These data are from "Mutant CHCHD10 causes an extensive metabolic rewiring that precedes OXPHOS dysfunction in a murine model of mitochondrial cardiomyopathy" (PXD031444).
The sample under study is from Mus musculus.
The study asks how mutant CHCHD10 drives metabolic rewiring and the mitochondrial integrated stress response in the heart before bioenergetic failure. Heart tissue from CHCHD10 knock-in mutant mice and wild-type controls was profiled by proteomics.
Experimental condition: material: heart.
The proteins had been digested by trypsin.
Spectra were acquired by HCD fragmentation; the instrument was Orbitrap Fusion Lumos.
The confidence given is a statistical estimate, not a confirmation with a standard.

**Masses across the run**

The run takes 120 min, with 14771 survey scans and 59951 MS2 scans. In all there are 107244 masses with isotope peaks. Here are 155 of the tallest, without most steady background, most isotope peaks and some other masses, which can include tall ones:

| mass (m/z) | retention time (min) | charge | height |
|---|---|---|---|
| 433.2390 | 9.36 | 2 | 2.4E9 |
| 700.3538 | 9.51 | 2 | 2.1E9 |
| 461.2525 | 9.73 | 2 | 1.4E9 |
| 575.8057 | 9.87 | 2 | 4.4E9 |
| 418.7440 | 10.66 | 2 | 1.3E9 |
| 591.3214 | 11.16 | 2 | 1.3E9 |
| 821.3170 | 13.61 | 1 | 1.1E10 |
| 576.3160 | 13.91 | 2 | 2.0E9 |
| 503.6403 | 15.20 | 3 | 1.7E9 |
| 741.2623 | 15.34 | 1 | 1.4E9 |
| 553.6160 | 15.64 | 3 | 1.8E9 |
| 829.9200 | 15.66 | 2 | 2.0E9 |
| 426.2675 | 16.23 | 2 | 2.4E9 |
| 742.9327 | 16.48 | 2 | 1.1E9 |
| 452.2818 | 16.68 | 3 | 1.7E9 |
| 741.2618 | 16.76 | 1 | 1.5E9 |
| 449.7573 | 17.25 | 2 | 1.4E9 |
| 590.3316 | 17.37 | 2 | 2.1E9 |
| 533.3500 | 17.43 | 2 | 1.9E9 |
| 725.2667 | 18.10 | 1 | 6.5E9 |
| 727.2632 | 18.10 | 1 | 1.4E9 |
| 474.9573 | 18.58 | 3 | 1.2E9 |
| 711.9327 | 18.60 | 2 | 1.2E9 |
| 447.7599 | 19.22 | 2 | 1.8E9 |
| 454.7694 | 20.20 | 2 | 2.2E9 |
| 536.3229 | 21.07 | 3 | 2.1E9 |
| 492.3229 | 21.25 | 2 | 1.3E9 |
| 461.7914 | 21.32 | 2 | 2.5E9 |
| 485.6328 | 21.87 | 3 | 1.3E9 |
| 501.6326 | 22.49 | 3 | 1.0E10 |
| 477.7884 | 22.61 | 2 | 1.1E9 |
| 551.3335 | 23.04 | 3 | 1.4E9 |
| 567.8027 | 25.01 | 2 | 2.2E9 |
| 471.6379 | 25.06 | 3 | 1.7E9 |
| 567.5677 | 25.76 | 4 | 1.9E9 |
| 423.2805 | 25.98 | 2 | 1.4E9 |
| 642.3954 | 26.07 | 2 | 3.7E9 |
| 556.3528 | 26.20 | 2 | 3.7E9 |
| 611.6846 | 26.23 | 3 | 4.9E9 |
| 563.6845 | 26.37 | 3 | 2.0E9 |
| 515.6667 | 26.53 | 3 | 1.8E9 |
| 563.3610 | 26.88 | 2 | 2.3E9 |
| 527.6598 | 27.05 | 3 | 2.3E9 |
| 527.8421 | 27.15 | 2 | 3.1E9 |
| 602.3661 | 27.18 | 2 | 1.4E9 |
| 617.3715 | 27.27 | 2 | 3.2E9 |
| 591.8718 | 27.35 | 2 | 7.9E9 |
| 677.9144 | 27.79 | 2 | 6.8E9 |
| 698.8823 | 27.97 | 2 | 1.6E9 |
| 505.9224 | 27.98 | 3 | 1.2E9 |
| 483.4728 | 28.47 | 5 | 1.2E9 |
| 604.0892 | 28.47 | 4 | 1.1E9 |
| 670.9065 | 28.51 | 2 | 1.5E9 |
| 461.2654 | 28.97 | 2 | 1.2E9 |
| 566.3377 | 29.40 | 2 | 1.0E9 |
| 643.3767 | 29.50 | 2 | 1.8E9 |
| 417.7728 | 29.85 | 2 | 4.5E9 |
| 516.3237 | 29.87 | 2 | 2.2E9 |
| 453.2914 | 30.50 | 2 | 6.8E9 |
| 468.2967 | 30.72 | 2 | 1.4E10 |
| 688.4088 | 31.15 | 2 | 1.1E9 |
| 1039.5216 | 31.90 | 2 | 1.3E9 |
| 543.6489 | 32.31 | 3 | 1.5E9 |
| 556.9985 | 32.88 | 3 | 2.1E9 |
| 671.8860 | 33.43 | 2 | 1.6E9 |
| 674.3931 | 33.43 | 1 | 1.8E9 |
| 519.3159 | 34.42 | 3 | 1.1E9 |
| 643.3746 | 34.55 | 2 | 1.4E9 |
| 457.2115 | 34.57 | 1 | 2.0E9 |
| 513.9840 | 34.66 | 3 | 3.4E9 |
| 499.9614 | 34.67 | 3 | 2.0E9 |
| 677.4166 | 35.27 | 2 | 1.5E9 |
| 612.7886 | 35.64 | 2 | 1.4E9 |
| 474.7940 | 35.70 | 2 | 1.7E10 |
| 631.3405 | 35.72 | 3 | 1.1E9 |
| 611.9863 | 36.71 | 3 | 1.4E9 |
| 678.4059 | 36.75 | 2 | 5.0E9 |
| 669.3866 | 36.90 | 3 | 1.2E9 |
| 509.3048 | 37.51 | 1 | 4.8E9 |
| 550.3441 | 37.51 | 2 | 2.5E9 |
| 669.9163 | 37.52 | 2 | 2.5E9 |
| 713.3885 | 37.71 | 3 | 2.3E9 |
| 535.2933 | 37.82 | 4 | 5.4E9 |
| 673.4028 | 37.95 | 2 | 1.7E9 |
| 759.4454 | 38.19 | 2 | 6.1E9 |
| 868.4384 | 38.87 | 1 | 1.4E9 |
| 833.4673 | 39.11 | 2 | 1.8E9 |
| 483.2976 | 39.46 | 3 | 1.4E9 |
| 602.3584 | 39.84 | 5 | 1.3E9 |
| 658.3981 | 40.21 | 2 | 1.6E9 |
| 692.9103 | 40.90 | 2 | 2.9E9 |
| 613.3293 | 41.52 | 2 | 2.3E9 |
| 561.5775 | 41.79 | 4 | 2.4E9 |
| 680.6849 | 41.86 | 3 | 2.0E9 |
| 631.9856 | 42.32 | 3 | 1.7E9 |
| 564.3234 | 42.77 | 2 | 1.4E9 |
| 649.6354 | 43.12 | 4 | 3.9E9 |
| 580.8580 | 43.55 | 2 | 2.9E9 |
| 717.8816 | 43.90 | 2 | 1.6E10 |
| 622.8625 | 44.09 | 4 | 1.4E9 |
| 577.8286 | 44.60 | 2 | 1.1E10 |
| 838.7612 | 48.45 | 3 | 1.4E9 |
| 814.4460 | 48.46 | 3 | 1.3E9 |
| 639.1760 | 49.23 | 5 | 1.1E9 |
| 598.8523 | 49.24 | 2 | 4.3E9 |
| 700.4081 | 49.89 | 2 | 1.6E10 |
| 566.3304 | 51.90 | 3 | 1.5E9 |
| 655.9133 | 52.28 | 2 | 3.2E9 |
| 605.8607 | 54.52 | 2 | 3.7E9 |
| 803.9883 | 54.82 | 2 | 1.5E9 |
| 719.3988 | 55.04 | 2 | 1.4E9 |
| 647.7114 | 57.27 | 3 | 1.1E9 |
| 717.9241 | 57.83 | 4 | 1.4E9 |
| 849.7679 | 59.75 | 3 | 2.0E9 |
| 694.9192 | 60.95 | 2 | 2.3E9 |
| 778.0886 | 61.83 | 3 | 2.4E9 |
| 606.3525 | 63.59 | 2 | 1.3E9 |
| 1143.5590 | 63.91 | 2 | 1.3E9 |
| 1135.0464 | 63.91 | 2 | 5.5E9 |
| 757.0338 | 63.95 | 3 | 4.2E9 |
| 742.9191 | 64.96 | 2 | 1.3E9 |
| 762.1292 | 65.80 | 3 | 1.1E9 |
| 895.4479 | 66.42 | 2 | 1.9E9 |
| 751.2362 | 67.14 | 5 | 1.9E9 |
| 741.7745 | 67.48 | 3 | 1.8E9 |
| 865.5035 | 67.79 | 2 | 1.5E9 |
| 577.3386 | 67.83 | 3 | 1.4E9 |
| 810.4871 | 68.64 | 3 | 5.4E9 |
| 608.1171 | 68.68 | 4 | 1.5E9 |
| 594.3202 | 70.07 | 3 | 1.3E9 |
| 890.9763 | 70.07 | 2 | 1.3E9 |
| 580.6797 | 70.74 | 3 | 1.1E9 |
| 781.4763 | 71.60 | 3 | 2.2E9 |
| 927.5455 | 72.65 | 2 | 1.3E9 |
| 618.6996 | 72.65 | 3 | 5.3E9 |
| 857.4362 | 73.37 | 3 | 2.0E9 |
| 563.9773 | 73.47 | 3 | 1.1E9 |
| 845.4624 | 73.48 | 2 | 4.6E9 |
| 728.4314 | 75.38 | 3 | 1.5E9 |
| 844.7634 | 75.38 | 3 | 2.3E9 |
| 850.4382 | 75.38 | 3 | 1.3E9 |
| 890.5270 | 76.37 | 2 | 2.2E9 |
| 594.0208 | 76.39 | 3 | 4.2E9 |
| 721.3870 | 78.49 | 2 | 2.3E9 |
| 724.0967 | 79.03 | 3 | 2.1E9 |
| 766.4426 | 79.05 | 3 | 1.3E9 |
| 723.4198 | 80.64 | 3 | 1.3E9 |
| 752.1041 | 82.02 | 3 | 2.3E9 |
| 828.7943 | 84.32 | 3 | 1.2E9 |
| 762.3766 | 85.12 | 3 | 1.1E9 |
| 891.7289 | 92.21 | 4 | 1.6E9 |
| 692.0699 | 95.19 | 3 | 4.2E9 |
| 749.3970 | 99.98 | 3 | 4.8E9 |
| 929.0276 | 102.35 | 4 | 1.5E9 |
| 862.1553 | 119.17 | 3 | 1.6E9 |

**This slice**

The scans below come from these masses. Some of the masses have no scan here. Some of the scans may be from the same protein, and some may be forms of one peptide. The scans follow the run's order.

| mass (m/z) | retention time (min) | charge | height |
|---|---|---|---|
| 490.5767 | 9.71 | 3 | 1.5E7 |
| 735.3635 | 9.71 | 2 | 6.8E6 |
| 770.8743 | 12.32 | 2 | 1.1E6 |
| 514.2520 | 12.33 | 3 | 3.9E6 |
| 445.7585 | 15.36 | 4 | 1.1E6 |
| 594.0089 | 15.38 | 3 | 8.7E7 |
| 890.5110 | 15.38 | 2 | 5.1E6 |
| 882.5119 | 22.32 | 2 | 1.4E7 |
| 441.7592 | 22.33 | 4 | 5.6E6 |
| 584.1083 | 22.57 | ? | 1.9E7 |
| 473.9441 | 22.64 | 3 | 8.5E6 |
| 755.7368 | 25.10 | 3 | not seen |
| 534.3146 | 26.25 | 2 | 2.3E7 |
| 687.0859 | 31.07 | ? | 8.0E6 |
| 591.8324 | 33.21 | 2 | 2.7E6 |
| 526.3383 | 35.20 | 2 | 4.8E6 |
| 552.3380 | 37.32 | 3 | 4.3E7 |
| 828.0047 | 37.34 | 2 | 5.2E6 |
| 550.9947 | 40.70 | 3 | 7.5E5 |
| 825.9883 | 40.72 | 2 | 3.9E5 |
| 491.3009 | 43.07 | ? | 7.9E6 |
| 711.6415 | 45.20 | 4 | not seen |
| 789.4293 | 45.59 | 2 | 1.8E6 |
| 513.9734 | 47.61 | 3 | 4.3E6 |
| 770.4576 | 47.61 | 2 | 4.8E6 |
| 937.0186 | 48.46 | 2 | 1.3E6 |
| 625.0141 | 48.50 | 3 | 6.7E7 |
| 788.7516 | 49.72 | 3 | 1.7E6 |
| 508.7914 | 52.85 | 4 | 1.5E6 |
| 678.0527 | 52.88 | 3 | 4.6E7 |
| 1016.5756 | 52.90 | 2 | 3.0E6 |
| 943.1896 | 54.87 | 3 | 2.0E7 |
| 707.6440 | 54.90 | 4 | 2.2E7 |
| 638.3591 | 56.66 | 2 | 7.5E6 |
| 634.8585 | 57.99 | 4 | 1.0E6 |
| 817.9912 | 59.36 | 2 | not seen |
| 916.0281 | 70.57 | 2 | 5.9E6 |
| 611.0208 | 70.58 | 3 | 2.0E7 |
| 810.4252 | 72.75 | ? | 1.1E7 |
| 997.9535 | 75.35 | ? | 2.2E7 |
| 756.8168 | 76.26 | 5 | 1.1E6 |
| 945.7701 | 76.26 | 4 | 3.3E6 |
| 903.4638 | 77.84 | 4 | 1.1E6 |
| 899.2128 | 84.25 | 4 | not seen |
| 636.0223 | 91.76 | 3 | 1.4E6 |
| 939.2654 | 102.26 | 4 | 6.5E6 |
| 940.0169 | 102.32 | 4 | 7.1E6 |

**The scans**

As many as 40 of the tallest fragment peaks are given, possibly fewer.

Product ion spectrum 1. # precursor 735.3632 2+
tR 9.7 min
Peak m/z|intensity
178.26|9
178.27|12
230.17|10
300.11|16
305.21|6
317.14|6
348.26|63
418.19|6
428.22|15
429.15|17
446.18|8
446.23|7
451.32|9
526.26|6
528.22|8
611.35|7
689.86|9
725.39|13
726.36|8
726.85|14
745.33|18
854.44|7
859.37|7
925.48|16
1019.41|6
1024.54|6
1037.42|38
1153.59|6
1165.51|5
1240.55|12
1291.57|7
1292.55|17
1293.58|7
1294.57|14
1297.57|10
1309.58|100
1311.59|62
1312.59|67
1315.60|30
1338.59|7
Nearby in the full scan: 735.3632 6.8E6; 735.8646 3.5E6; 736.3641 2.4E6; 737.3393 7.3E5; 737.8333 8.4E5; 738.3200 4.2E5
Fragment matches: y1 = 451.32; y2 = 611.35; y3 = 725.39; y4 = 854.44; y5 = 925.48; y6 = 1024.54; y7 = 1153.59; b2 = 317.14; b3 = 446.18; b6 = 745.33; b7 = 859.37; b8 = 1019.41; b2-NH3 = 300.11; b3-NH3 = 429.15; b4-NH3 = 528.22; a3 = 418.19; parent-H2O 2+ = 726.36; parent-NH3 2+ = 726.85; cleaved tag = 305.21
Candidate sequences: {"C[+57.0215]REVAENC[+57.0215]K[+304.2071]": "99%"}

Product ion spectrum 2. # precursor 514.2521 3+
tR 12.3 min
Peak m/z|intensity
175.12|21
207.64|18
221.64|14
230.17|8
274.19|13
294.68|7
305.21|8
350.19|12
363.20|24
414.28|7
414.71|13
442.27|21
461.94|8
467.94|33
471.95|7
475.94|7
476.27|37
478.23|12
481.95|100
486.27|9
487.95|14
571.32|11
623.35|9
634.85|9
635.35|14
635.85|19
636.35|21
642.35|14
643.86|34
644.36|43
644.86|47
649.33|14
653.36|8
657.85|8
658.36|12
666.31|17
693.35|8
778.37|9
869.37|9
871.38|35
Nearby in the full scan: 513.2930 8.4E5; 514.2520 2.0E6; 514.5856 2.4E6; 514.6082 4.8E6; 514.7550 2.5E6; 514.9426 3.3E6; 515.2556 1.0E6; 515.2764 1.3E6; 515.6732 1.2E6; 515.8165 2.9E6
Fragment matches: y1 = 175.12; y2 = 274.19; b1 = 442.27; b1 2+ = 221.64; b2 = 571.32; b3 2+ = 350.19; b4 2+ = 414.71; y4-CH4SO = 486.27; y5-CH4SO = 649.33; y6-CH4SO = 778.37; a1 = 414.28; cleaved tag = 305.21
Candidate sequences: {"[+304.2071]-HEQEYM[+15.9949]EVR": "99%"}

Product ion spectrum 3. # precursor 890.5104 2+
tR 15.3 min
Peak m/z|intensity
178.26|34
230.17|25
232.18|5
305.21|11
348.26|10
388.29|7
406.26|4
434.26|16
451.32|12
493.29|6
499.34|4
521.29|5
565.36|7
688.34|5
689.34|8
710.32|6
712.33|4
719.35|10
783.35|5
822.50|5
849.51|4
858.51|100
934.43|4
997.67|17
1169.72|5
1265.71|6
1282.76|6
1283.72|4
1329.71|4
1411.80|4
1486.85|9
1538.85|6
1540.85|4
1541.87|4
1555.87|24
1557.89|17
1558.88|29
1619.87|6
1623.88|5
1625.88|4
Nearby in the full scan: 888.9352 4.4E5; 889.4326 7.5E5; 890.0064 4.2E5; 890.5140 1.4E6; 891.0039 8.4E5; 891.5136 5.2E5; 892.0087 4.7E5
Fragment matches: y1 = 451.32; y2 = 565.36; y3 = 997.67; b1 = 434.26; b2 = 521.29; b4 = 783.35; b6 = 1329.71; y6-CH4SO = 1282.76; b4-CH4SO = 719.35; b6-CH4SO = 1265.71; a1 = 406.26; a2 = 493.29; parent-CH4SO 2+ = 858.51; cleaved tag = 305.21
Candidate sequences: {"[+304.2071]-ESM[+15.9949]DK[+304.2071]NK[+304.2071]": "98%"}

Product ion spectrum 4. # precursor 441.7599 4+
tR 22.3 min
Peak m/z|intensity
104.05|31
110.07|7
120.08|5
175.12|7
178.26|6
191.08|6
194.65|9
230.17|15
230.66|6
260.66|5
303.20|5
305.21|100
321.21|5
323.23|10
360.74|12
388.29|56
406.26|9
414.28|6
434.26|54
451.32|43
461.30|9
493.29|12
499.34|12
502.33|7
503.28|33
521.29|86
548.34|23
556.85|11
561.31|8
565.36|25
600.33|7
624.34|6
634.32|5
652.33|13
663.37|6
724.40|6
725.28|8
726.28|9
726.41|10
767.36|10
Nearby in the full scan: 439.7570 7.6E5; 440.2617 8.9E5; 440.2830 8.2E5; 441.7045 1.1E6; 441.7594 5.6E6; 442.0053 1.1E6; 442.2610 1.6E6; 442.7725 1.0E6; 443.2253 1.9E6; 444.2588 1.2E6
Compared with scan 3, the neutral mass is about 16.00 Da lighter. Shared peaks include that scan's b1, b2, y1 and y2. Shifted by that mass: scan 3's b4 to 767.36.
Fragment matches: y1 = 451.32; y2 = 565.36; y3 2+ = 499.34; y4 2+ = 556.85; b1 = 434.26; b2 = 521.29; b3 = 652.33; b4 = 767.36; b5 2+ = 600.33; y2-NH3 = 548.34; b2-H2O = 503.28; b3-H2O = 634.32; a1 = 406.26; a2 = 493.29; a3 = 624.34; Imm-M = 104.05; cleaved tag = 305.21
Candidate sequences: {"[+304.2071]-ESMDK[+304.2071]NK[+304.2071]": "99%"}

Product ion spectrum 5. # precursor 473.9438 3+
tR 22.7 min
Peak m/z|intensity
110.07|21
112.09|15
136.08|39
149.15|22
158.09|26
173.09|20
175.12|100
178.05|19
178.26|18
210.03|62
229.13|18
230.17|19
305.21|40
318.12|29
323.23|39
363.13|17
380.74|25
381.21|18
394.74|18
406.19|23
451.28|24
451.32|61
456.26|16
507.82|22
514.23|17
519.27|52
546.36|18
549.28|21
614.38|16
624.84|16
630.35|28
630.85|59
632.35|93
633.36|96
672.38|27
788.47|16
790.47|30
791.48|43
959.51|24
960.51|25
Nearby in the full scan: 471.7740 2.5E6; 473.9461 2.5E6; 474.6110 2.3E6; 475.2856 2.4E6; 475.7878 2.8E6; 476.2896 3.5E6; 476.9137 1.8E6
Fragment matches: y1 = 175.12; y3 = 406.19; y4 = 519.27; y5 = 632.35; y9 = 959.51; b5 = 788.47; b5 2+ = 394.74; b6 2+ = 451.28; b7 2+ = 507.82; y1-NH3 = 158.09; y2-NH3 = 318.12; b4-NH3 = 672.38; Imm-R-NH3 = 112.09; cleaved tag = 305.21; y9 M+1 = 960.51
Candidate sequences: {"[+304.2071]-RGGNVILAC[+57.0215]R": "99%"}

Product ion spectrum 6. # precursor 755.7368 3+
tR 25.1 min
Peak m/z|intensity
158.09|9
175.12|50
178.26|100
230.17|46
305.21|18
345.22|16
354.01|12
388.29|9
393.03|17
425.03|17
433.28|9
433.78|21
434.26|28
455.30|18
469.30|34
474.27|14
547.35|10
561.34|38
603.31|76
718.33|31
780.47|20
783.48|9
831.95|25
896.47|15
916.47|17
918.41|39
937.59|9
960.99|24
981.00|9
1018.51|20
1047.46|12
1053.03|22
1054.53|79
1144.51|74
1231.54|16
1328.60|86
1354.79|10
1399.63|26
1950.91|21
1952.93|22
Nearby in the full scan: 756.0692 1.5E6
Fragment matches: y1 = 175.12; y3 = 345.22; y4 = 474.27; y5 = 603.31; y6 = 718.33; y8 = 918.41; y9 = 1047.46; y10 = 1144.51; y11 = 1231.54; y12 = 1328.60; y13 = 1399.63; y14 2+ = 916.47; b1 = 434.26; b2 2+ = 433.78; b3 = 937.59; b3 2+ = 469.30; b5 2+ = 561.34; b10 2+ = 831.95; b11 2+ = 896.47; b12 2+ = 960.99; y1-NH3 = 158.09; cleaved tag = 305.21
Candidate sequences: {"[+304.2071]-EK[+304.2071]APSPEAEDEEVAR": "99%"}

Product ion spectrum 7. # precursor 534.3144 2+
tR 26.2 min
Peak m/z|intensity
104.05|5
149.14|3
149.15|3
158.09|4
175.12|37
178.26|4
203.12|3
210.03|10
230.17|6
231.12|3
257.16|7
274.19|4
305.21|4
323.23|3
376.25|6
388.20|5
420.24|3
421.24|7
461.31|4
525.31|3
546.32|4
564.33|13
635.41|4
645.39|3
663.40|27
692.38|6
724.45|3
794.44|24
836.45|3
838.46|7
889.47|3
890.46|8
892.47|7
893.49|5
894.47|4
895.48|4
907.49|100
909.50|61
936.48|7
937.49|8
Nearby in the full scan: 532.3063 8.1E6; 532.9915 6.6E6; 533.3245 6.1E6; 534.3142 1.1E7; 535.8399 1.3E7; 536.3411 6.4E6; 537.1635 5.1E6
Fragment matches: y1 = 175.12; y2 = 274.19; y6 = 692.38; b1 = 376.25; b3 = 564.33; b4 = 663.40; b5 = 794.44; y1-NH3 = 158.09; y2-NH3 = 257.16; y3-NH3 = 388.20; b3-H2O = 546.32; b4-H2O = 645.39; a4 = 635.41; parent-H2O 2+ = 525.31; Imm-M = 104.05; cleaved tag = 305.21
Candidate sequences: {"[+304.2071]-ATSVMVR": "99%"}

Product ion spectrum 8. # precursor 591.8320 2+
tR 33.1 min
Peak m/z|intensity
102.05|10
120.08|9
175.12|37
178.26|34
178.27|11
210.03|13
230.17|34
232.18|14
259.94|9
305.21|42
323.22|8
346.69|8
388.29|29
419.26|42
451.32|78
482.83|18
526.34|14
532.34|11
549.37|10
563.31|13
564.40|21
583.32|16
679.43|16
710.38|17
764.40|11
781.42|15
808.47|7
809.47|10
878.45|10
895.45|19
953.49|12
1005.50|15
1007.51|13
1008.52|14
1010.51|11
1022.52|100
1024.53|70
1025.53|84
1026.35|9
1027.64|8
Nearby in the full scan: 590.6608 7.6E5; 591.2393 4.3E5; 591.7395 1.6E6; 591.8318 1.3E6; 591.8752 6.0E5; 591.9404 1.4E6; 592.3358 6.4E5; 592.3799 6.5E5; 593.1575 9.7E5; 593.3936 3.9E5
Fragment matches: y1 = 175.12; y7 = 764.40; b1 = 419.26; b3 = 563.31; b4 = 710.38; b5 = 781.42; b6 = 895.45; b6-NH3 = 878.45; parent-NH3 2+ = 583.32; Imm-F = 120.08; cleaved tag = 305.21
Candidate sequences: {"[+304.2071]-NGSFANLR": "99%"}

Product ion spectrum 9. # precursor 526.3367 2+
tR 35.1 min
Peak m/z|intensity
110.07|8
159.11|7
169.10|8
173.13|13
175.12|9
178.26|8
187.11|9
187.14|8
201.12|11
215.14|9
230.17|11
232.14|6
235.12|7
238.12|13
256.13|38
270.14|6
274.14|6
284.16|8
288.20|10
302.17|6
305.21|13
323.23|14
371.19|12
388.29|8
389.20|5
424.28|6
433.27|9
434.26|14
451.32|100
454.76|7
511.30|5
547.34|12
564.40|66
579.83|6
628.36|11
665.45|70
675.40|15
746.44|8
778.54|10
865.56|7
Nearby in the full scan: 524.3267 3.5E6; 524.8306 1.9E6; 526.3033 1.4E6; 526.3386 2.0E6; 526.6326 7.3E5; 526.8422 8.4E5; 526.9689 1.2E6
Fragment matches: y1 = 451.32; y2 = 564.40; y3 = 665.45; y4 = 778.54; y5 = 865.56; b2 = 187.11; b3 = 274.14; y5-H2O 2+ = 424.28; b2-H2O = 169.10; b3-H2O = 256.13; a2 = 159.11; SL-CO internal = 173.13; LT-CO internal = 187.14; SL internal = 201.12; LT internal = 215.14; SLT-H2O internal = 284.16; SLT internal = 302.17; SSLT internal = 389.20; cleaved tag = 305.21
Candidate sequences: {"VSSLTLK[+304.2071]": "99%"}

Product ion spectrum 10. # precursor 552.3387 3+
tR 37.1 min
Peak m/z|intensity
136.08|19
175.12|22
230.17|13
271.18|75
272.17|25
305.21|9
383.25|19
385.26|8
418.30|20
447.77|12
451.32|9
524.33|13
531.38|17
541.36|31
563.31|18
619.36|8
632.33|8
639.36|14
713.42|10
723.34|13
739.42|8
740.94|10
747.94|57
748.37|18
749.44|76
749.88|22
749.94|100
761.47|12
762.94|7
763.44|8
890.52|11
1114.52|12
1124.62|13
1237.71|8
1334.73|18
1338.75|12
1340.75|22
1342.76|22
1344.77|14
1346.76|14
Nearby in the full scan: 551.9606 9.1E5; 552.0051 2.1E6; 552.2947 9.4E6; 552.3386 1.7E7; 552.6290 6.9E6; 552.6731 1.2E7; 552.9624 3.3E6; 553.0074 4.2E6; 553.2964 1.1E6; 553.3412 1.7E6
Fragment matches: y1 = 175.12; y4 2+ = 383.25; y5 2+ = 447.77; y7 = 1124.62; y8 = 1237.71; y8 2+ = 619.36; b1 = 418.30; b2 = 531.38; b4 = 761.47; b5 = 890.52; cleaved tag = 305.21
Candidate sequences: {"[+304.2071]-LITEEASK[+304.2071]R": "99%"}
Likely also present: [+304.2071]-SGNC[+57.0215]YLDIRPR (3+, m/z 552.29): y2 = 272.17; y4 = 541.36; b3 = 563.31; b4 = 723.34; b7 = 1114.52

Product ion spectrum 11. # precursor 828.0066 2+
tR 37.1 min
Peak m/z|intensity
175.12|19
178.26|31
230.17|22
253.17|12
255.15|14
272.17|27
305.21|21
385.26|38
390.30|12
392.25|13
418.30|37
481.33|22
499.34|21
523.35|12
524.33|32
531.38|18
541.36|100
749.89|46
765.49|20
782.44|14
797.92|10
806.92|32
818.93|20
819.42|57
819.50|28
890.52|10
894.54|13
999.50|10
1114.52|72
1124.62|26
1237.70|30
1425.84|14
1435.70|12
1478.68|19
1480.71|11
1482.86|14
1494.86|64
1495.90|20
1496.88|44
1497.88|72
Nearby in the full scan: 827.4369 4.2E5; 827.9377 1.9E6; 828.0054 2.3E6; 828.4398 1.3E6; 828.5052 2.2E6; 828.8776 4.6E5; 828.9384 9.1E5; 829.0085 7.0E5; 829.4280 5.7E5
The same neutral mass as scan 10, at another charge and at about the same time. Recurring here: scan 10's b1, b2, b5, y1, y7 and y8.
Fragment matches: y1 = 175.12; y4 = 765.49; y5 = 894.54; y7 = 1124.62; y8 = 1237.70; b1 = 418.30; b2 = 531.38; b5 = 890.52; a1 = 390.30; parent-NH3 2+ = 819.50; cleaved tag = 305.21
Candidate sequences: {"[+304.2071]-LITEEASK[+304.2071]R": "99%"}

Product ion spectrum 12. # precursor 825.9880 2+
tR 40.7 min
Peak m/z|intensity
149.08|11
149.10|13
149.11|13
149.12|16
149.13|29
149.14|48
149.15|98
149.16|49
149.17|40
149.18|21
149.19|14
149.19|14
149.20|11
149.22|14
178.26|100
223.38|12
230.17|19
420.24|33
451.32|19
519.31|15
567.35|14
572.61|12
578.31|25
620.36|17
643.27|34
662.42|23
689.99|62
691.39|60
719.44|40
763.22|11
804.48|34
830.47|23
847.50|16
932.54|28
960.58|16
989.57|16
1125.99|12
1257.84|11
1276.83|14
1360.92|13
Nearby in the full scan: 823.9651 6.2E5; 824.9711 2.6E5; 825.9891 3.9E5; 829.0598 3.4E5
Fragment matches: y1 = 451.32; y4 = 662.42; y5 = 719.44; y6 = 847.50; y7 = 960.58; b1 = 420.24; b2 = 519.31; b3 = 620.36; b4 = 691.39; b5 = 804.48; b6 = 932.54; b7 = 989.57; y6-NH3 = 830.47
Candidate sequences: {"[+304.2071]-N[+0.9840]VTAIQGPGGK[+304.2071]": "99%"}

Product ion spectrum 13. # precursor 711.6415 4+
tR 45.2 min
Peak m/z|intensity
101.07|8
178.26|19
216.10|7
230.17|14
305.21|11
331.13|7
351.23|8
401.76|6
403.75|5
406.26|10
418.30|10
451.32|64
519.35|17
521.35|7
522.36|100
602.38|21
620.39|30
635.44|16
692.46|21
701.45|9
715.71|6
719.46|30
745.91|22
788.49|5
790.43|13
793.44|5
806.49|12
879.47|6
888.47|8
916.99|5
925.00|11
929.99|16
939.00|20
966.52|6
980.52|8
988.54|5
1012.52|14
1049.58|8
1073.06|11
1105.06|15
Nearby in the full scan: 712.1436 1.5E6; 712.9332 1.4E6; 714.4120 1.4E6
Fragment matches: y1 = 451.32; y2 = 522.36; y3 = 635.44; y4 = 692.46; b1 = 406.26; b2 = 519.35; b3 = 620.39; b4 = 719.46; b5 = 806.49; b7 = 1049.58; b11 2+ = 745.91; b14 2+ = 888.47; b15 2+ = 939.00; b16 2+ = 1012.52; b18 2+ = 1105.06; b3-H2O = 602.38; b4-H2O = 701.45; b5-H2O = 788.49; b14-H2O 2+ = 879.47; b15-H2O 2+ = 929.99; SQ internal = 216.10; SQD internal = 331.13; Imm-Q = 101.07; cleaved tag = 305.21
Candidate sequences: {"[+304.2071]-TITVSQDEGVRPSTTM[+15.9949]QGLAK[+304.2071]": "99%"}

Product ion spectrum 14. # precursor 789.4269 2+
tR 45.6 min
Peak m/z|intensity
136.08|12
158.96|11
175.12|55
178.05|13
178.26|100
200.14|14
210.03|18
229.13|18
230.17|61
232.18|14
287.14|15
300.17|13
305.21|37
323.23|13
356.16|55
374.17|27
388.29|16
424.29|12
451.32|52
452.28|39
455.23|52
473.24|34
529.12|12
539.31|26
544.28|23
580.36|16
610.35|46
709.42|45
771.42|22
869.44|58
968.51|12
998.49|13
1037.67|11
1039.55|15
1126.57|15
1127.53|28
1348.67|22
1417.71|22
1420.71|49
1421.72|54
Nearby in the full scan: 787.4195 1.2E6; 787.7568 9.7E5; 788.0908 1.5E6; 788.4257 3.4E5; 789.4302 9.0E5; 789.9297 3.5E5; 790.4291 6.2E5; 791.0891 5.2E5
Fragment matches: y1 = 451.32; y2 = 580.36; y5 = 968.51; y6 = 1039.55; y7 = 1126.57; b1 = 452.28; b2 = 539.31; b3 = 610.35; b4 = 709.42; b5 = 869.44; b6 = 998.49; b7 = 1127.53; a1 = 424.29; cleaved tag = 305.21
Candidate sequences: {"[+304.2071]-FSAVC[+57.0215]EEK[+304.2071]": "99%"}

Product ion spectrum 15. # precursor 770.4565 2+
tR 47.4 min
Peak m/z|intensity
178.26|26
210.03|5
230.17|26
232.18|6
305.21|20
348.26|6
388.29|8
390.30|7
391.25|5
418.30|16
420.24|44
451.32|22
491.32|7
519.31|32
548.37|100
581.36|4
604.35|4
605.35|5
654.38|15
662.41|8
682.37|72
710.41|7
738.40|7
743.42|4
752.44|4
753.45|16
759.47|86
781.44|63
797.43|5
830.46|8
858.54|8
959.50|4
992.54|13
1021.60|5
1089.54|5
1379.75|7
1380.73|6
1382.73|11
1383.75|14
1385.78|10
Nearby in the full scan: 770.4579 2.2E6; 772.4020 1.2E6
Fragment matches: y1 = 451.32; y2 = 548.37; y3 = 662.41; y4 = 759.47; y5 = 858.54; y6 = 1021.60; b1 = 420.24; b2 = 519.31; b3 = 682.37; b4 = 781.44; b6 = 992.54; a2 = 491.32; a3 = 654.38; a4 = 753.45; cleaved tag = 305.21
Candidate sequences: {"[+304.2071]-DVYVPNPK[+304.2071]": "99%"}

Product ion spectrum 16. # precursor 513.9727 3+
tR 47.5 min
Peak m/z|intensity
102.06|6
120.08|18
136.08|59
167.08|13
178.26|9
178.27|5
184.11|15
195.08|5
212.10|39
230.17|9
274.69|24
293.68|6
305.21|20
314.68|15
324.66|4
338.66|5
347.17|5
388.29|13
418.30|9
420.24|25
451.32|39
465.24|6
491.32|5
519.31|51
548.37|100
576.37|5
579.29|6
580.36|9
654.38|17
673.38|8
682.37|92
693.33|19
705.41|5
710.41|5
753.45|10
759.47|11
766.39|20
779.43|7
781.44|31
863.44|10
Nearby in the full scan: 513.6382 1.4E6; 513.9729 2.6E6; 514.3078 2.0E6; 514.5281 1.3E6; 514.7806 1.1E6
The same neutral mass as scan 15, in a different charge state and at about the same time. The peaks in common include scan 15's b1, b2, b3, b4, y1, y2 and y4.
Fragment matches: y1 = 451.32; y2 = 548.37; y2 2+ = 274.69; y4 = 759.47; b1 = 420.24; b2 = 519.31; b3 = 682.37; b4 = 781.44; a2 = 491.32; a3 = 654.38; a4 = 753.45; PN-CO internal = 184.11; PN internal = 212.10; Imm-Y = 136.08; cleaved tag = 305.21
Candidate sequences: {"[+304.2071]-DVYVPNPK[+304.2071]": "99%"}

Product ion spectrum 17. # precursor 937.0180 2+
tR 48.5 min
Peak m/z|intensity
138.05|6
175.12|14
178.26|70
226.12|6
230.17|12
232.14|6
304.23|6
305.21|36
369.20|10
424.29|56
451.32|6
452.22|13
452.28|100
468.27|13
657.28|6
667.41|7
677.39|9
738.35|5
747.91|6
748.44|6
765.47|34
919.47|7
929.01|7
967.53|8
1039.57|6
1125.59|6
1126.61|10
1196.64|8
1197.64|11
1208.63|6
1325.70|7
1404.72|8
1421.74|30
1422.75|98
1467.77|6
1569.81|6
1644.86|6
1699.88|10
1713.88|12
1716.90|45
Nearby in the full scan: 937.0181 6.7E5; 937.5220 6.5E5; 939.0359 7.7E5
Fragment matches: y1 = 175.12; y2 = 232.14; y3 = 369.20; y4 = 468.27; y7 = 765.47; y9 = 967.53; y11 = 1125.59; y12 = 1196.64; y14 = 1421.74; b1 = 452.28; b3 = 677.39; b4 = 748.44; y14-NH3 = 1404.72; a1 = 424.29; PQ internal = 226.12; cleaved tag = 305.21; y12 M+1 = 1197.64
Candidate sequences: {"[+304.2071]-FPQASASDVVVVHGR": "99%"}

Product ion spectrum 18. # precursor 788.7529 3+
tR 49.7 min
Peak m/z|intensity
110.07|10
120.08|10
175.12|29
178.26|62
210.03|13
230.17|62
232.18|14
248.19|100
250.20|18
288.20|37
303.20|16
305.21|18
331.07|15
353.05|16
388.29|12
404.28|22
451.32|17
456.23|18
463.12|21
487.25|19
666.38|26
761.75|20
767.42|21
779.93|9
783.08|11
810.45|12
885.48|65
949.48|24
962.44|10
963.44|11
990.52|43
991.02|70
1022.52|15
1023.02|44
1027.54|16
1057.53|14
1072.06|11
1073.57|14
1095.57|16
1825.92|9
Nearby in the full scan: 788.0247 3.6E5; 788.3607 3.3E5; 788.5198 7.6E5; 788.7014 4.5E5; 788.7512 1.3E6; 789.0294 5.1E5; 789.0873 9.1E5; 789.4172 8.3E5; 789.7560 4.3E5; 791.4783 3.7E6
Fragment matches: no ion series assigned
Candidate sequences: unknown

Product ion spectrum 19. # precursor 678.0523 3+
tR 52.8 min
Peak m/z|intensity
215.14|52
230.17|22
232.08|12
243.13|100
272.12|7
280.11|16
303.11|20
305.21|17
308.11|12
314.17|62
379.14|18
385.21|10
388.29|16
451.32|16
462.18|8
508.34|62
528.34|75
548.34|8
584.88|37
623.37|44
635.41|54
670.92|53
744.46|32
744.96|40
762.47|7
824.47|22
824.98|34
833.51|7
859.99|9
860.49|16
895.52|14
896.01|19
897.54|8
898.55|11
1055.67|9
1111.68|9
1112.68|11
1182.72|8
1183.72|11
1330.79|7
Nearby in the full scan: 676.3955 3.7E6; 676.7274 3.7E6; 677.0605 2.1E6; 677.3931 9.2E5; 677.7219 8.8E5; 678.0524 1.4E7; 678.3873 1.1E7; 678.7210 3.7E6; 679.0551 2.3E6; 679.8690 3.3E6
Fragment matches: y1 = 451.32; y2 = 508.34; y3 = 623.37; y4 = 1055.67; y4 2+ = 528.34; y5 2+ = 584.88; y6 2+ = 635.41; y7 2+ = 670.92; y8 2+ = 744.46; y9 2+ = 824.47; y10 2+ = 859.99; b2 = 243.13; b3 = 314.17; b4 = 385.21; a2 = 215.14; AC[+57.0215] internal = 232.08; EAA internal = 272.12; C[+57.0215]F-CO internal = 280.11; AAC[+57.0215] internal = 303.11; C[+57.0215]F internal = 308.11; AC[+57.0215]F internal = 379.14; K[+304.2071]D internal = 548.34; TIK[+304.2071]D internal = 762.47; cleaved tag = 305.21; y8 2+ M+1 = 744.96; y9 2+ M+1 = 824.98; y10 2+ M+1 = 860.49
Candidate sequences: {"IEAAC[+57.0215]FATIK[+304.2071]DGK[+304.2071]": "99%"}

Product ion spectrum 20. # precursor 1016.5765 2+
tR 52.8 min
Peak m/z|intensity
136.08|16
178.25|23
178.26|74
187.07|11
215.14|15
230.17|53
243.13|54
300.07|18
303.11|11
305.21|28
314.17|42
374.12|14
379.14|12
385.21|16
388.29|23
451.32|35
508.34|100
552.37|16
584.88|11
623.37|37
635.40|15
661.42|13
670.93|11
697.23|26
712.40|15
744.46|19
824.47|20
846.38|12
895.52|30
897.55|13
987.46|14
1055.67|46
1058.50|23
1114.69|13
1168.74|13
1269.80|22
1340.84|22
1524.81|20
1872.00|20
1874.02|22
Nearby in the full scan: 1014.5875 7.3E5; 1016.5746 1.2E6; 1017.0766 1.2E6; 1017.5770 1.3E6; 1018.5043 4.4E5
The same neutral mass as scan 19, at another charge and at about the same time. Recurring here: that scan's y1, y2, y3, y4, y6 2+, y7 2+, y8 2+ and y9 2+.
Fragment matches: y1 = 451.32; y2 = 508.34; y3 = 623.37; y4 = 1055.67; y6 = 1269.80; y6 2+ = 635.40; y7 = 1340.84; y7 2+ = 670.93; y8 2+ = 744.46; y9 2+ = 824.47; y11 2+ = 895.52; b2 = 243.13; b3 = 314.17; b4 = 385.21; b11 = 1524.81; b8-H2O = 846.38; a2 = 215.14; AAC[+57.0215] internal = 303.11; AC[+57.0215]F internal = 379.14; IK[+304.2071]D internal = 661.42; cleaved tag = 305.21
Candidate sequences: {"IEAAC[+57.0215]FATIK[+304.2071]DGK[+304.2071]": "99%"}

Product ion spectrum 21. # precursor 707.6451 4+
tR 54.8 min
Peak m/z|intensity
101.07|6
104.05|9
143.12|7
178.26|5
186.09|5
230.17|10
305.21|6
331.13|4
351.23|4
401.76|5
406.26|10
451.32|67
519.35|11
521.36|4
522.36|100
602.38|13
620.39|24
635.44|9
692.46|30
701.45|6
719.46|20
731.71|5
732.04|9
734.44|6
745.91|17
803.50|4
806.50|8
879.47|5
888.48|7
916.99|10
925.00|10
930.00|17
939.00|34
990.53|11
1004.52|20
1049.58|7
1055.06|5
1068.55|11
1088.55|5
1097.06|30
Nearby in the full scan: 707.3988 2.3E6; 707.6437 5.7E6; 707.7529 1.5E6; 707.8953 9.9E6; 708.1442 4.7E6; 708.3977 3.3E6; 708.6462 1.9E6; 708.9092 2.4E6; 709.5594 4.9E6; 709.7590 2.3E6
Compared with scan 13, this peptide measures about 15.99 Da lighter. Shared peaks include that scan's b7, b11 2+, b14 2+, b15 2+, y1, y2, y3 and y4. Moved by the same mass, divided by the ion's charge: scan 13's b16 2+ to 1004.52, b18 2+ to 1097.06.
Fragment matches: y1 = 451.32; y2 = 522.36; y3 = 635.44; y4 = 692.46; y17 2+ = 1055.06; b1 = 406.26; b2 = 519.35; b3 = 620.39; b4 = 719.46; b5 = 806.50; b7 = 1049.58; b11 2+ = 745.91; b14 2+ = 888.48; b15 2+ = 939.00; b16 2+ = 1004.52; b17 2+ = 1068.55; b18 2+ = 1097.06; y5-NH3 = 803.50; b3-H2O = 602.38; b4-H2O = 701.45; b14-H2O 2+ = 879.47; b15-H2O 2+ = 930.00; b18-NH3 2+ = 1088.55; QG internal = 186.09; SQD internal = 331.13; Imm-Q = 101.07; Imm-M = 104.05; cleaved tag = 305.21
Candidate sequences: {"[+304.2071]-TITVSQDEGVRPSTTMQGLAK[+304.2071]": "99%"}

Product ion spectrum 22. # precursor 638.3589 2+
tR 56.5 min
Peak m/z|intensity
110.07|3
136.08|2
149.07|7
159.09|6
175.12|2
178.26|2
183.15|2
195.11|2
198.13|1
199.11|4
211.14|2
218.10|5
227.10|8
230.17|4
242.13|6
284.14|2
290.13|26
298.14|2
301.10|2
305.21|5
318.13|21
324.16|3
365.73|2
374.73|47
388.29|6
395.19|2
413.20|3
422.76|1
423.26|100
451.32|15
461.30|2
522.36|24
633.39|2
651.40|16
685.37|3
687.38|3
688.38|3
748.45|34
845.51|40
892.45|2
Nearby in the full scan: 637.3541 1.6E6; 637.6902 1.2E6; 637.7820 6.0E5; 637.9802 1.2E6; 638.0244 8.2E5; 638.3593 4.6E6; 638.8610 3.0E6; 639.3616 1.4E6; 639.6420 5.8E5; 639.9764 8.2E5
Fragment matches: y1 = 451.32; y2 = 522.36; y3 = 651.40; y4 = 748.45; y4 2+ = 374.73; y5 = 845.51; y5 2+ = 423.26; b2 = 318.13; y3-H2O = 633.39; y4-H2O 2+ = 365.73; b3-H2O = 413.20; a2 = 290.13; IP-CO internal = 183.15; PP internal = 195.11; PE-CO internal = 199.11; IP internal = 211.14; PE internal = 227.10; PEA internal = 298.14; PPE internal = 324.16; PPEA internal = 395.19; Imm-W = 159.09; cleaved tag = 305.21
Candidate sequences: {"WMIPPEAK[+304.2071]": "99%"}

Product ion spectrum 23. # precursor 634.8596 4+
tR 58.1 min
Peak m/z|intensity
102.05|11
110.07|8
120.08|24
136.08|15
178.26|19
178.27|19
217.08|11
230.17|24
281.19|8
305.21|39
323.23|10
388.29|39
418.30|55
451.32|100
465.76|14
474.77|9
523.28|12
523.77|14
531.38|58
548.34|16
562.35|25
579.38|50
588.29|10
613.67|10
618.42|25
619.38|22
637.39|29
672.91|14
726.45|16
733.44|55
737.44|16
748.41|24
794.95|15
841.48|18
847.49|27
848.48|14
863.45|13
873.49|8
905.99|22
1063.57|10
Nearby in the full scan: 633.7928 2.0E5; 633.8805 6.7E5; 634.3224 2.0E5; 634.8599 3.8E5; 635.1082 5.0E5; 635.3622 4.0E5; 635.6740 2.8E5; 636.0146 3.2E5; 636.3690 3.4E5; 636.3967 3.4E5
Fragment matches: y1 = 451.32; y2 = 579.38; y3 = 726.45; y4 = 841.48; y5 2+ = 637.39; y6 2+ = 672.91; y7 2+ = 737.44; y8 2+ = 794.95; b1 = 418.30; b2 = 531.38; b3 = 618.42; b4 = 733.44; b5 = 847.49; b7 = 1063.57; b10 2+ = 848.48; b11 2+ = 905.99; y2-NH3 = 562.35; TD internal = 217.08; K[+304.2071]D internal = 548.34; AK[+304.2071]D internal = 619.38; Imm-E = 102.05; Imm-F = 120.08; cleaved tag = 305.21
Candidate sequences: {"[+304.2071]-LLSDNTDEAK[+304.2071]DFQK[+304.2071]": "99%"}

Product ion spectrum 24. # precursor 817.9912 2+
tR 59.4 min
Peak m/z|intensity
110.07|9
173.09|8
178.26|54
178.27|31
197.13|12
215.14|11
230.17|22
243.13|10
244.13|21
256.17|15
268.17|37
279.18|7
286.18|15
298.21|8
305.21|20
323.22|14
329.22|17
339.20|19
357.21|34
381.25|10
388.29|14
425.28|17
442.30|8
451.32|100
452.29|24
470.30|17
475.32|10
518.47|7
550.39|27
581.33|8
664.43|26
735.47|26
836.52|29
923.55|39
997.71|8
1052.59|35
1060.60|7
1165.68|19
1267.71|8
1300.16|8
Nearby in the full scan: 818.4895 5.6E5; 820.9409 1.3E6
Fragment matches: y1 = 451.32; y2 = 550.39; y3 = 664.43; y4 = 735.47; y5 = 836.52; y6 = 923.55; y7 = 1052.59; y8 = 1165.68; b2 = 215.14; b3 = 286.18; b4 = 357.21; b5 = 470.30; b2-H2O = 197.13; b3-H2O = 268.17; b4-H2O = 339.20; b5-H2O = 452.29; a4 = 329.22; a5 = 442.30; TA internal = 173.09; LE internal = 243.13; TAA internal = 244.13; AAL internal = 256.17; ALL internal = 298.21; cleaved tag = 305.21
Candidate sequences: {"LTAALLESTANVK[+304.2071]": "99%"}

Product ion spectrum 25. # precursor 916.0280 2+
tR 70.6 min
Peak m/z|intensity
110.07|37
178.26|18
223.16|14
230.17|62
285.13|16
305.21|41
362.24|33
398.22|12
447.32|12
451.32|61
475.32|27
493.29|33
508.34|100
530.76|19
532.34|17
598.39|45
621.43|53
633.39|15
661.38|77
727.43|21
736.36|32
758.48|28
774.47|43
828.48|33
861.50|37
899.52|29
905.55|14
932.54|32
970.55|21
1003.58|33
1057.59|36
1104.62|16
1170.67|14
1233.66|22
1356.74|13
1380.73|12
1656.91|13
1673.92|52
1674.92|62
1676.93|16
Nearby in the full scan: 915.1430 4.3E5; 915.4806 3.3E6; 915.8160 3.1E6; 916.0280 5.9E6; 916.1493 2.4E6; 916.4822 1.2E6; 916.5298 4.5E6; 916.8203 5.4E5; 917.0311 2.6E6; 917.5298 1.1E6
Fragment matches: y1 = 451.32; y2 = 598.39; y3 = 727.43; y4 = 828.48; y5 = 899.52; y6 = 970.55; y7 = 1057.59; y8 = 1170.67; y10 = 1356.74; b1 = 362.24; b2 = 475.32; b3 = 532.34; b4 = 661.38; b5 = 774.47; b6 = 861.50; b7 = 932.54; b8 = 1003.58; b9 = 1104.62; b10 = 1233.66; b11 = 1380.73; a2 = 447.32; a4 = 633.39; cleaved tag = 305.21
Candidate sequences: {"[+304.2071]-GLGEISAATEFK[+304.2071]": "99%"}

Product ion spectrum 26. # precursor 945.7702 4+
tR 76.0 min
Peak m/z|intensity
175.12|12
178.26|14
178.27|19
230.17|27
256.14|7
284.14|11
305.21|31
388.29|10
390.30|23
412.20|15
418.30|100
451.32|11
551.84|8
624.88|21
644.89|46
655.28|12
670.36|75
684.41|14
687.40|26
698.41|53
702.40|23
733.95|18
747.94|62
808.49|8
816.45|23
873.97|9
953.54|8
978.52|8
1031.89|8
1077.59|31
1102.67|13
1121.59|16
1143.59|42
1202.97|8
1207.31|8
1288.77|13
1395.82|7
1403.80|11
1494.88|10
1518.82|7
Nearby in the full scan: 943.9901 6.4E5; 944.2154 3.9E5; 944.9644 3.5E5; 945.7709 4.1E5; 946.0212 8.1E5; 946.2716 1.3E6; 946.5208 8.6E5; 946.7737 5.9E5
Fragment matches: y1 = 175.12; y6 = 670.36; y7 = 1102.67; y7 2+ = 551.84; y9 = 1288.77; y9 2+ = 644.89; y10 = 1403.80; y10 2+ = 702.40; y11 = 1518.82; y12 2+ = 816.45; y13 2+ = 873.97; y17 2+ = 1143.59; y21 3+ = 1031.89; y24 3+ = 1121.59; b1 = 418.30; b4 = 687.40; b6 2+ = 624.88; b7 = 1395.82; b7 2+ = 698.41; b8 = 1494.88; b8 2+ = 747.94; b11 2+ = 953.54; a1 = 390.30; PW-CO internal = 256.14; PW internal = 284.14; PWQ internal = 412.20; PWQQD internal = 655.28; K[+304.2071]EFV internal = 808.49; PGDK[+304.2071]EF internal = 978.52; cleaved tag = 305.21
Candidate sequences: {"[+304.2071]-LPGDK[+304.2071]EFVPWQQDLDDSVK[+304.2071]PAQQAR": "99%"}

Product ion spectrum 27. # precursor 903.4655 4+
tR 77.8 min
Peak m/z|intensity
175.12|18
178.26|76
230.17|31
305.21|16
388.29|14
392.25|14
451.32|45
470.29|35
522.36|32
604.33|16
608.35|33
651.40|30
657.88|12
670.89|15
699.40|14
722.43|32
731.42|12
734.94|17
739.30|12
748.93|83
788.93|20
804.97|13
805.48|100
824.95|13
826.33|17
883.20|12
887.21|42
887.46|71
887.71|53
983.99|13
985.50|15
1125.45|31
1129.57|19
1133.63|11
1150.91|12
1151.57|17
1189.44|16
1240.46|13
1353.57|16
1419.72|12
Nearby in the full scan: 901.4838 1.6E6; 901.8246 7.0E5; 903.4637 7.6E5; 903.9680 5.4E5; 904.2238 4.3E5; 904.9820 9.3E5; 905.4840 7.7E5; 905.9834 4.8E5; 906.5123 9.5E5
Fragment matches: y1 = 175.12; y6 = 739.30; y7 = 826.33; y10 = 1189.44; b3 2+ = 470.29; b5 2+ = 608.35; b6 2+ = 657.88; b7 2+ = 731.42; b8 2+ = 788.93; y10-CH4SO = 1125.45; y12-CH4SO = 1353.57; parent-CH4SO 4+ = 887.21; cleaved tag = 305.21; parent-CH4SO 4+ M+1 = 887.46; parent-CH4SO 4+ M+2 = 887.71
Candidate sequences: {"[+304.2071]-K[+304.2071]SDFEVFDALK[+304.2071]LDSM[+15.9949]ESSETSC[+57.0215]R with an M+1 precursor": "90%"}

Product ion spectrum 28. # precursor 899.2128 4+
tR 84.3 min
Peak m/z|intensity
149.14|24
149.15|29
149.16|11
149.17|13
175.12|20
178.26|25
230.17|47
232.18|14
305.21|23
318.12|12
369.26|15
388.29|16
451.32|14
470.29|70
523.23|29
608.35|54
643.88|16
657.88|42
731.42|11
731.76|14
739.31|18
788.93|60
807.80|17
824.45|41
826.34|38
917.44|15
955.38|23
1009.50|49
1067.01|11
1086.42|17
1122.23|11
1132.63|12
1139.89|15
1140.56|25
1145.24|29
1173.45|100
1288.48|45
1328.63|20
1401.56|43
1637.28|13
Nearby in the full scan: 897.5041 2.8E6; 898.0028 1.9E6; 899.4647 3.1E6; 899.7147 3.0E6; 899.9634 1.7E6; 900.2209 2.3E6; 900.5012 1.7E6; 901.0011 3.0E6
Fragment matches: y1 = 175.12; y4 = 523.23; y6 = 739.31; y7 = 826.34; y8 = 955.38; y9 = 1086.42; y10 = 1173.45; y11 = 1288.48; y12 = 1401.56; y13 2+ = 917.44; y15 2+ = 1009.50; y16 2+ = 1067.01; b1 2+ = 369.26; b3 2+ = 470.29; b5 2+ = 608.35; b6 2+ = 657.88; b7 2+ = 731.42; b8 2+ = 788.93; b9 2+ = 824.45; b11 3+ = 731.76; b13 3+ = 807.80; y2-NH3 = 318.12; cleaved tag = 305.21
Candidate sequences: {"[+304.2071]-K[+304.2071]SDFEVFDALK[+304.2071]LDSMESSETSC[+57.0215]R": "99%"}

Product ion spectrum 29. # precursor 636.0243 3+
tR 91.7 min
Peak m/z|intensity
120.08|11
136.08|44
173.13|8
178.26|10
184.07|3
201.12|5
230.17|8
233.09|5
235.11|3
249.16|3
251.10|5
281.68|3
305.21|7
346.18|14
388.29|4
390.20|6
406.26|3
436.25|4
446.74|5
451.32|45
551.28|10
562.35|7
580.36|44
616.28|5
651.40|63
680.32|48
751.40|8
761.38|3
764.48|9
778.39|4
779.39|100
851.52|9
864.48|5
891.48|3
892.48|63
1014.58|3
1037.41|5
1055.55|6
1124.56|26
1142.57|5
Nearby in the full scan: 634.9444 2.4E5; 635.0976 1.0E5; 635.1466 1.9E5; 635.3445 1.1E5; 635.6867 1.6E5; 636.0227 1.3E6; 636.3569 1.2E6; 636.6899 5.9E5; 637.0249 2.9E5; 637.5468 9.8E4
Fragment matches: y1 = 451.32; y2 = 580.36; y3 = 651.40; y4 = 764.48; y5 = 851.52; y6 = 1014.58; b1 = 436.25; b2 = 551.28; b3 = 680.32; b4 = 779.39; b5 = 892.48; b6 = 1055.55; b7 = 1142.57; y2-H2O = 562.35; y2-H2O 2+ = 281.68; b4-H2O = 761.38; b7-H2O = 1124.56; a4 = 751.40; a5 = 864.48; SI-CO internal = 173.13; SI internal = 201.12; YS-H2O internal = 233.09; YS internal = 251.10; Imm-Y = 136.08; cleaved tag = 305.21
Candidate sequences: {"[+304.2071]-MDEVLYSIAEK[+304.2071]": "99%"}

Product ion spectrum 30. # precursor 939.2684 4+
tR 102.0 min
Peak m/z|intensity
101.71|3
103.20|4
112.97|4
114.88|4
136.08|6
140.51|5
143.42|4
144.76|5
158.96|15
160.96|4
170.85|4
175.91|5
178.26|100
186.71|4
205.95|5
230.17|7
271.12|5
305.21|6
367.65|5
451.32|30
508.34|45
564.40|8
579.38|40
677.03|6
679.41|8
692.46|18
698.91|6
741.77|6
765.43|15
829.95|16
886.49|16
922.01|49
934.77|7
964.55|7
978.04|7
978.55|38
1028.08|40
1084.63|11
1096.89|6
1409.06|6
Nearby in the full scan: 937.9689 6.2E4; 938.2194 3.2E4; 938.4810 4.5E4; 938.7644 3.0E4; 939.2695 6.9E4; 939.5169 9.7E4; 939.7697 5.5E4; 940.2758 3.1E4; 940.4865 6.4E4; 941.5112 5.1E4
Fragment matches: y1 = 451.32; y2 = 508.34; y3 = 579.38; y4 = 692.46; b3 = 679.41; b8 2+ = 765.43; b9 2+ = 829.95; b10 2+ = 886.49; b11 2+ = 922.01; b12 2+ = 978.55; b13 2+ = 1028.08; b14 2+ = 1084.63; b7-H2O 2+ = 698.91; Imm-Y = 136.08; cleaved tag = 305.21
Candidate sequences: {"[+304.2071]-QVFSESK[+304.2071]DEIALVLYGTDGTDNALAGK[+304.2071]": "90%"}

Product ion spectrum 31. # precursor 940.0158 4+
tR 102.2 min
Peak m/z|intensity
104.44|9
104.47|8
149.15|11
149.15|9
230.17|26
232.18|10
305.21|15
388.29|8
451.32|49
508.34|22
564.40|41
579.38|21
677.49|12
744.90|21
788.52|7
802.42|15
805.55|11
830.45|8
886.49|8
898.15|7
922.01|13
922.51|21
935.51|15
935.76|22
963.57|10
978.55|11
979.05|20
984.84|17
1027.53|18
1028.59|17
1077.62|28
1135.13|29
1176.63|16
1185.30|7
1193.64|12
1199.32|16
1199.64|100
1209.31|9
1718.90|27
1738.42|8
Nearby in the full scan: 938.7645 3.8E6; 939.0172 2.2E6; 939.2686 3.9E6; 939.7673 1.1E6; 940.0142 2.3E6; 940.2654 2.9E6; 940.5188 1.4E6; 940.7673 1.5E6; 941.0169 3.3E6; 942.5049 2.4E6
Fragment matches: y1 = 451.32; y2 = 508.34; y3 = 579.38; b10 2+ = 886.49; b11 2+ = 922.01; b12 2+ = 978.55; cleaved tag = 305.21; b11 2+ M+1 = 922.51; b12 2+ M+1 = 979.05
Candidate sequences: {"[+304.2071]-QVFSESK[+304.2071]DEIALVLYGTDGTDNALAGK[+304.2071] with an M+3 precursor": "40%", "[+304.2071]-QVFSESK[+304.2071]DEIALVLYGTDGTDN[+0.9840]ALAGK[+304.2071] with an M+2 precursor": "15%"}

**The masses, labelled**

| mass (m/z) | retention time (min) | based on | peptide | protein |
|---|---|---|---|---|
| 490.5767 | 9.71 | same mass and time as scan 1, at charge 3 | C[+57.0215]REVAENC[+57.0215]K[+304.2071] | Idh3a |
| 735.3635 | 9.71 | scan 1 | C[+57.0215]REVAENC[+57.0215]K[+304.2071] | Idh3a |
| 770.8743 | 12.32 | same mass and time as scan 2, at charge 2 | [+304.2071]-HEQEYM[+15.9949]EVR | Tmed2 |
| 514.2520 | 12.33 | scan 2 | [+304.2071]-HEQEYM[+15.9949]EVR | Tmed2 |
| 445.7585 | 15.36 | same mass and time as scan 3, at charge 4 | [+304.2071]-ESM[+15.9949]DK[+304.2071]NK[+304.2071] | Idh3a |
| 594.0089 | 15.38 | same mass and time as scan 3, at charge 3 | [+304.2071]-ESM[+15.9949]DK[+304.2071]NK[+304.2071] | Idh3a |
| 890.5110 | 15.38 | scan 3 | [+304.2071]-ESM[+15.9949]DK[+304.2071]NK[+304.2071] | Idh3a |
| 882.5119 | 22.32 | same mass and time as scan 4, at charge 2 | [+304.2071]-ESMDK[+304.2071]NK[+304.2071] | Idh3a |
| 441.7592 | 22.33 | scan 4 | [+304.2071]-ESMDK[+304.2071]NK[+304.2071] | Idh3a |
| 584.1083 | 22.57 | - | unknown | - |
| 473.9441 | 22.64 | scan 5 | [+304.2071]-RGGNVILAC[+57.0215]R | Rdh13 |
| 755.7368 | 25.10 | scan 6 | [+304.2071]-EK[+304.2071]APSPEAEDEEVAR | Rdh13 |
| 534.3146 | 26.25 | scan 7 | [+304.2071]-ATSVMVR | Hdhd2 |
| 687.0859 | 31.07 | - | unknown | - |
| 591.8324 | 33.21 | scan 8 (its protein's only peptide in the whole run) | [+304.2071]-NGSFANLR | Sms (rests on one peptide) |
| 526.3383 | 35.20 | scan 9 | VSSLTLK[+304.2071] | Ncam1 |
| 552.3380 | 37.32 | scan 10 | [+304.2071]-LITEEASK[+304.2071]R | Idh3a |
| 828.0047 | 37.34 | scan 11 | [+304.2071]-LITEEASK[+304.2071]R | Idh3a |
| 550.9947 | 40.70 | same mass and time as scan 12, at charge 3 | [+304.2071]-N[+0.9840]VTAIQGPGGK[+304.2071] | Idh3a |
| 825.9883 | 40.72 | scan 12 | [+304.2071]-N[+0.9840]VTAIQGPGGK[+304.2071] | Idh3a |
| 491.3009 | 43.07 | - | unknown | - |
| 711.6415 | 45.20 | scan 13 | [+304.2071]-TITVSQDEGVRPSTTM[+15.9949]QGLAK[+304.2071] | Acaa1a (or a close relative) |
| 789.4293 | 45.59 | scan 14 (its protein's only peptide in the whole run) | [+304.2071]-FSAVC[+57.0215]EEK[+304.2071] | Washc3 (rests on one peptide) |
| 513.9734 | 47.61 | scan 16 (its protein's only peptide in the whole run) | [+304.2071]-DVYVPNPK[+304.2071] | Mrpl27 (rests on one peptide) |
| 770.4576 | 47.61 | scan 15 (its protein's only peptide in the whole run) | [+304.2071]-DVYVPNPK[+304.2071] | Mrpl27 (rests on one peptide) |
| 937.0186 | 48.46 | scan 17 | [+304.2071]-FPQASASDVVVVHGR | Acaa1a |
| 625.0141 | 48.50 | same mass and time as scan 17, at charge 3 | [+304.2071]-FPQASASDVVVVHGR | Acaa1a |
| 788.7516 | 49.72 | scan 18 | unknown | - |
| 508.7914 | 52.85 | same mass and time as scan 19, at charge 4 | IEAAC[+57.0215]FATIK[+304.2071]DGK[+304.2071] | Idh3a |
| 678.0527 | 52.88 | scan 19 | IEAAC[+57.0215]FATIK[+304.2071]DGK[+304.2071] | Idh3a |
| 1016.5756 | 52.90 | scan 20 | IEAAC[+57.0215]FATIK[+304.2071]DGK[+304.2071] | Idh3a |
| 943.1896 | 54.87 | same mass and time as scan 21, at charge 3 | [+304.2071]-TITVSQDEGVRPSTTMQGLAK[+304.2071] | Acaa1a (or a close relative) |
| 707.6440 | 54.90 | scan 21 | [+304.2071]-TITVSQDEGVRPSTTMQGLAK[+304.2071] | Acaa1a (or a close relative) |
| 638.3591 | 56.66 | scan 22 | WMIPPEAK[+304.2071] | Idh3a |
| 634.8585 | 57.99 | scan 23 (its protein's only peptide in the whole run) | [+304.2071]-LLSDNTDEAK[+304.2071]DFQK[+304.2071] | Tspan8 (rests on one peptide) |
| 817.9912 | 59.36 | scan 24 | LTAALLESTANVK[+304.2071] | Homer1 |
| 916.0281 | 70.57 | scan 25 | [+304.2071]-GLGEISAATEFK[+304.2071] | Ncam1 |
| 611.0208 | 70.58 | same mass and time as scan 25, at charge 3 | [+304.2071]-GLGEISAATEFK[+304.2071] | Ncam1 |
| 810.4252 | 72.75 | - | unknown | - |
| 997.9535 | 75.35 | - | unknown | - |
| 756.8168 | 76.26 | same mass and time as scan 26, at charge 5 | [+304.2071]-LPGDK[+304.2071]EFVPWQQDLDDSVK[+304.2071]PAQQAR | Prkab2 |
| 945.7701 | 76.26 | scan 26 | [+304.2071]-LPGDK[+304.2071]EFVPWQQDLDDSVK[+304.2071]PAQQAR | Prkab2 |
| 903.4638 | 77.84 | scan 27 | [+304.2071]-K[+304.2071]SDFEVFDALK[+304.2071]LDSM[+15.9949]ESSETSC[+57.0215]R with an M+1 precursor | Prkab2 |
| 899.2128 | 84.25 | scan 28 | [+304.2071]-K[+304.2071]SDFEVFDALK[+304.2071]LDSMESSETSC[+57.0215]R | Prkab2 |
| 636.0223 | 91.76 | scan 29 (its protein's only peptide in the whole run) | [+304.2071]-MDEVLYSIAEK[+304.2071] | Txnl4a (rests on one peptide) |
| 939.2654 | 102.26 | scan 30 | [+304.2071]-QVFSESK[+304.2071]DEIALVLYGTDGTDNALAGK[+304.2071] | Xrcc5 |
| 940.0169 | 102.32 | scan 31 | [+304.2071]-QVFSESK[+304.2071]DEIALVLYGTDGTDNALAGK[+304.2071] with an M+3 precursor (only a guess) | Xrcc5, if the peptide is right |

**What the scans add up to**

- Scans 1, 3, 4, 10, 11, 12, 19, 20 and 22: 6 peptides of Isocitrate dehydrogenase [NAD] subunit alpha, mitochondrial (Idh3a, Q9D6R2). These scans cover residues 67-92, 170-178, 215-223 and 327-339 of its 366 residues.
- Scans 5 and 6: 2 peptides of Retinol dehydrogenase 13 (Rdh13, Q8CEE7). These scans cover residues 61-70 and 293-307 of its 334 residues.
- Scans 9 and 25: 2 peptides of Neural cell adhesion molecule 1 (Ncam1, P13595). These scans cover residues 368-374 and 584-595 of its 1115 residues.
- Scans 13, 17 and 21: 2 peptides of 3-ketoacyl-CoA thiolase A, peroxisomal (Acaa1a, Q921H8). These scans cover residues 30-44 and 239-259 of its 424 residues. 1 of the peptides could also come from a close relative.
- Scans 26, 27 and 28: 2 peptides of 5'-AMP-activated protein kinase subunit beta-2 (Prkab2, Q6PAM0). These scans cover residues 52-76 and 156-178 of its 271 residues.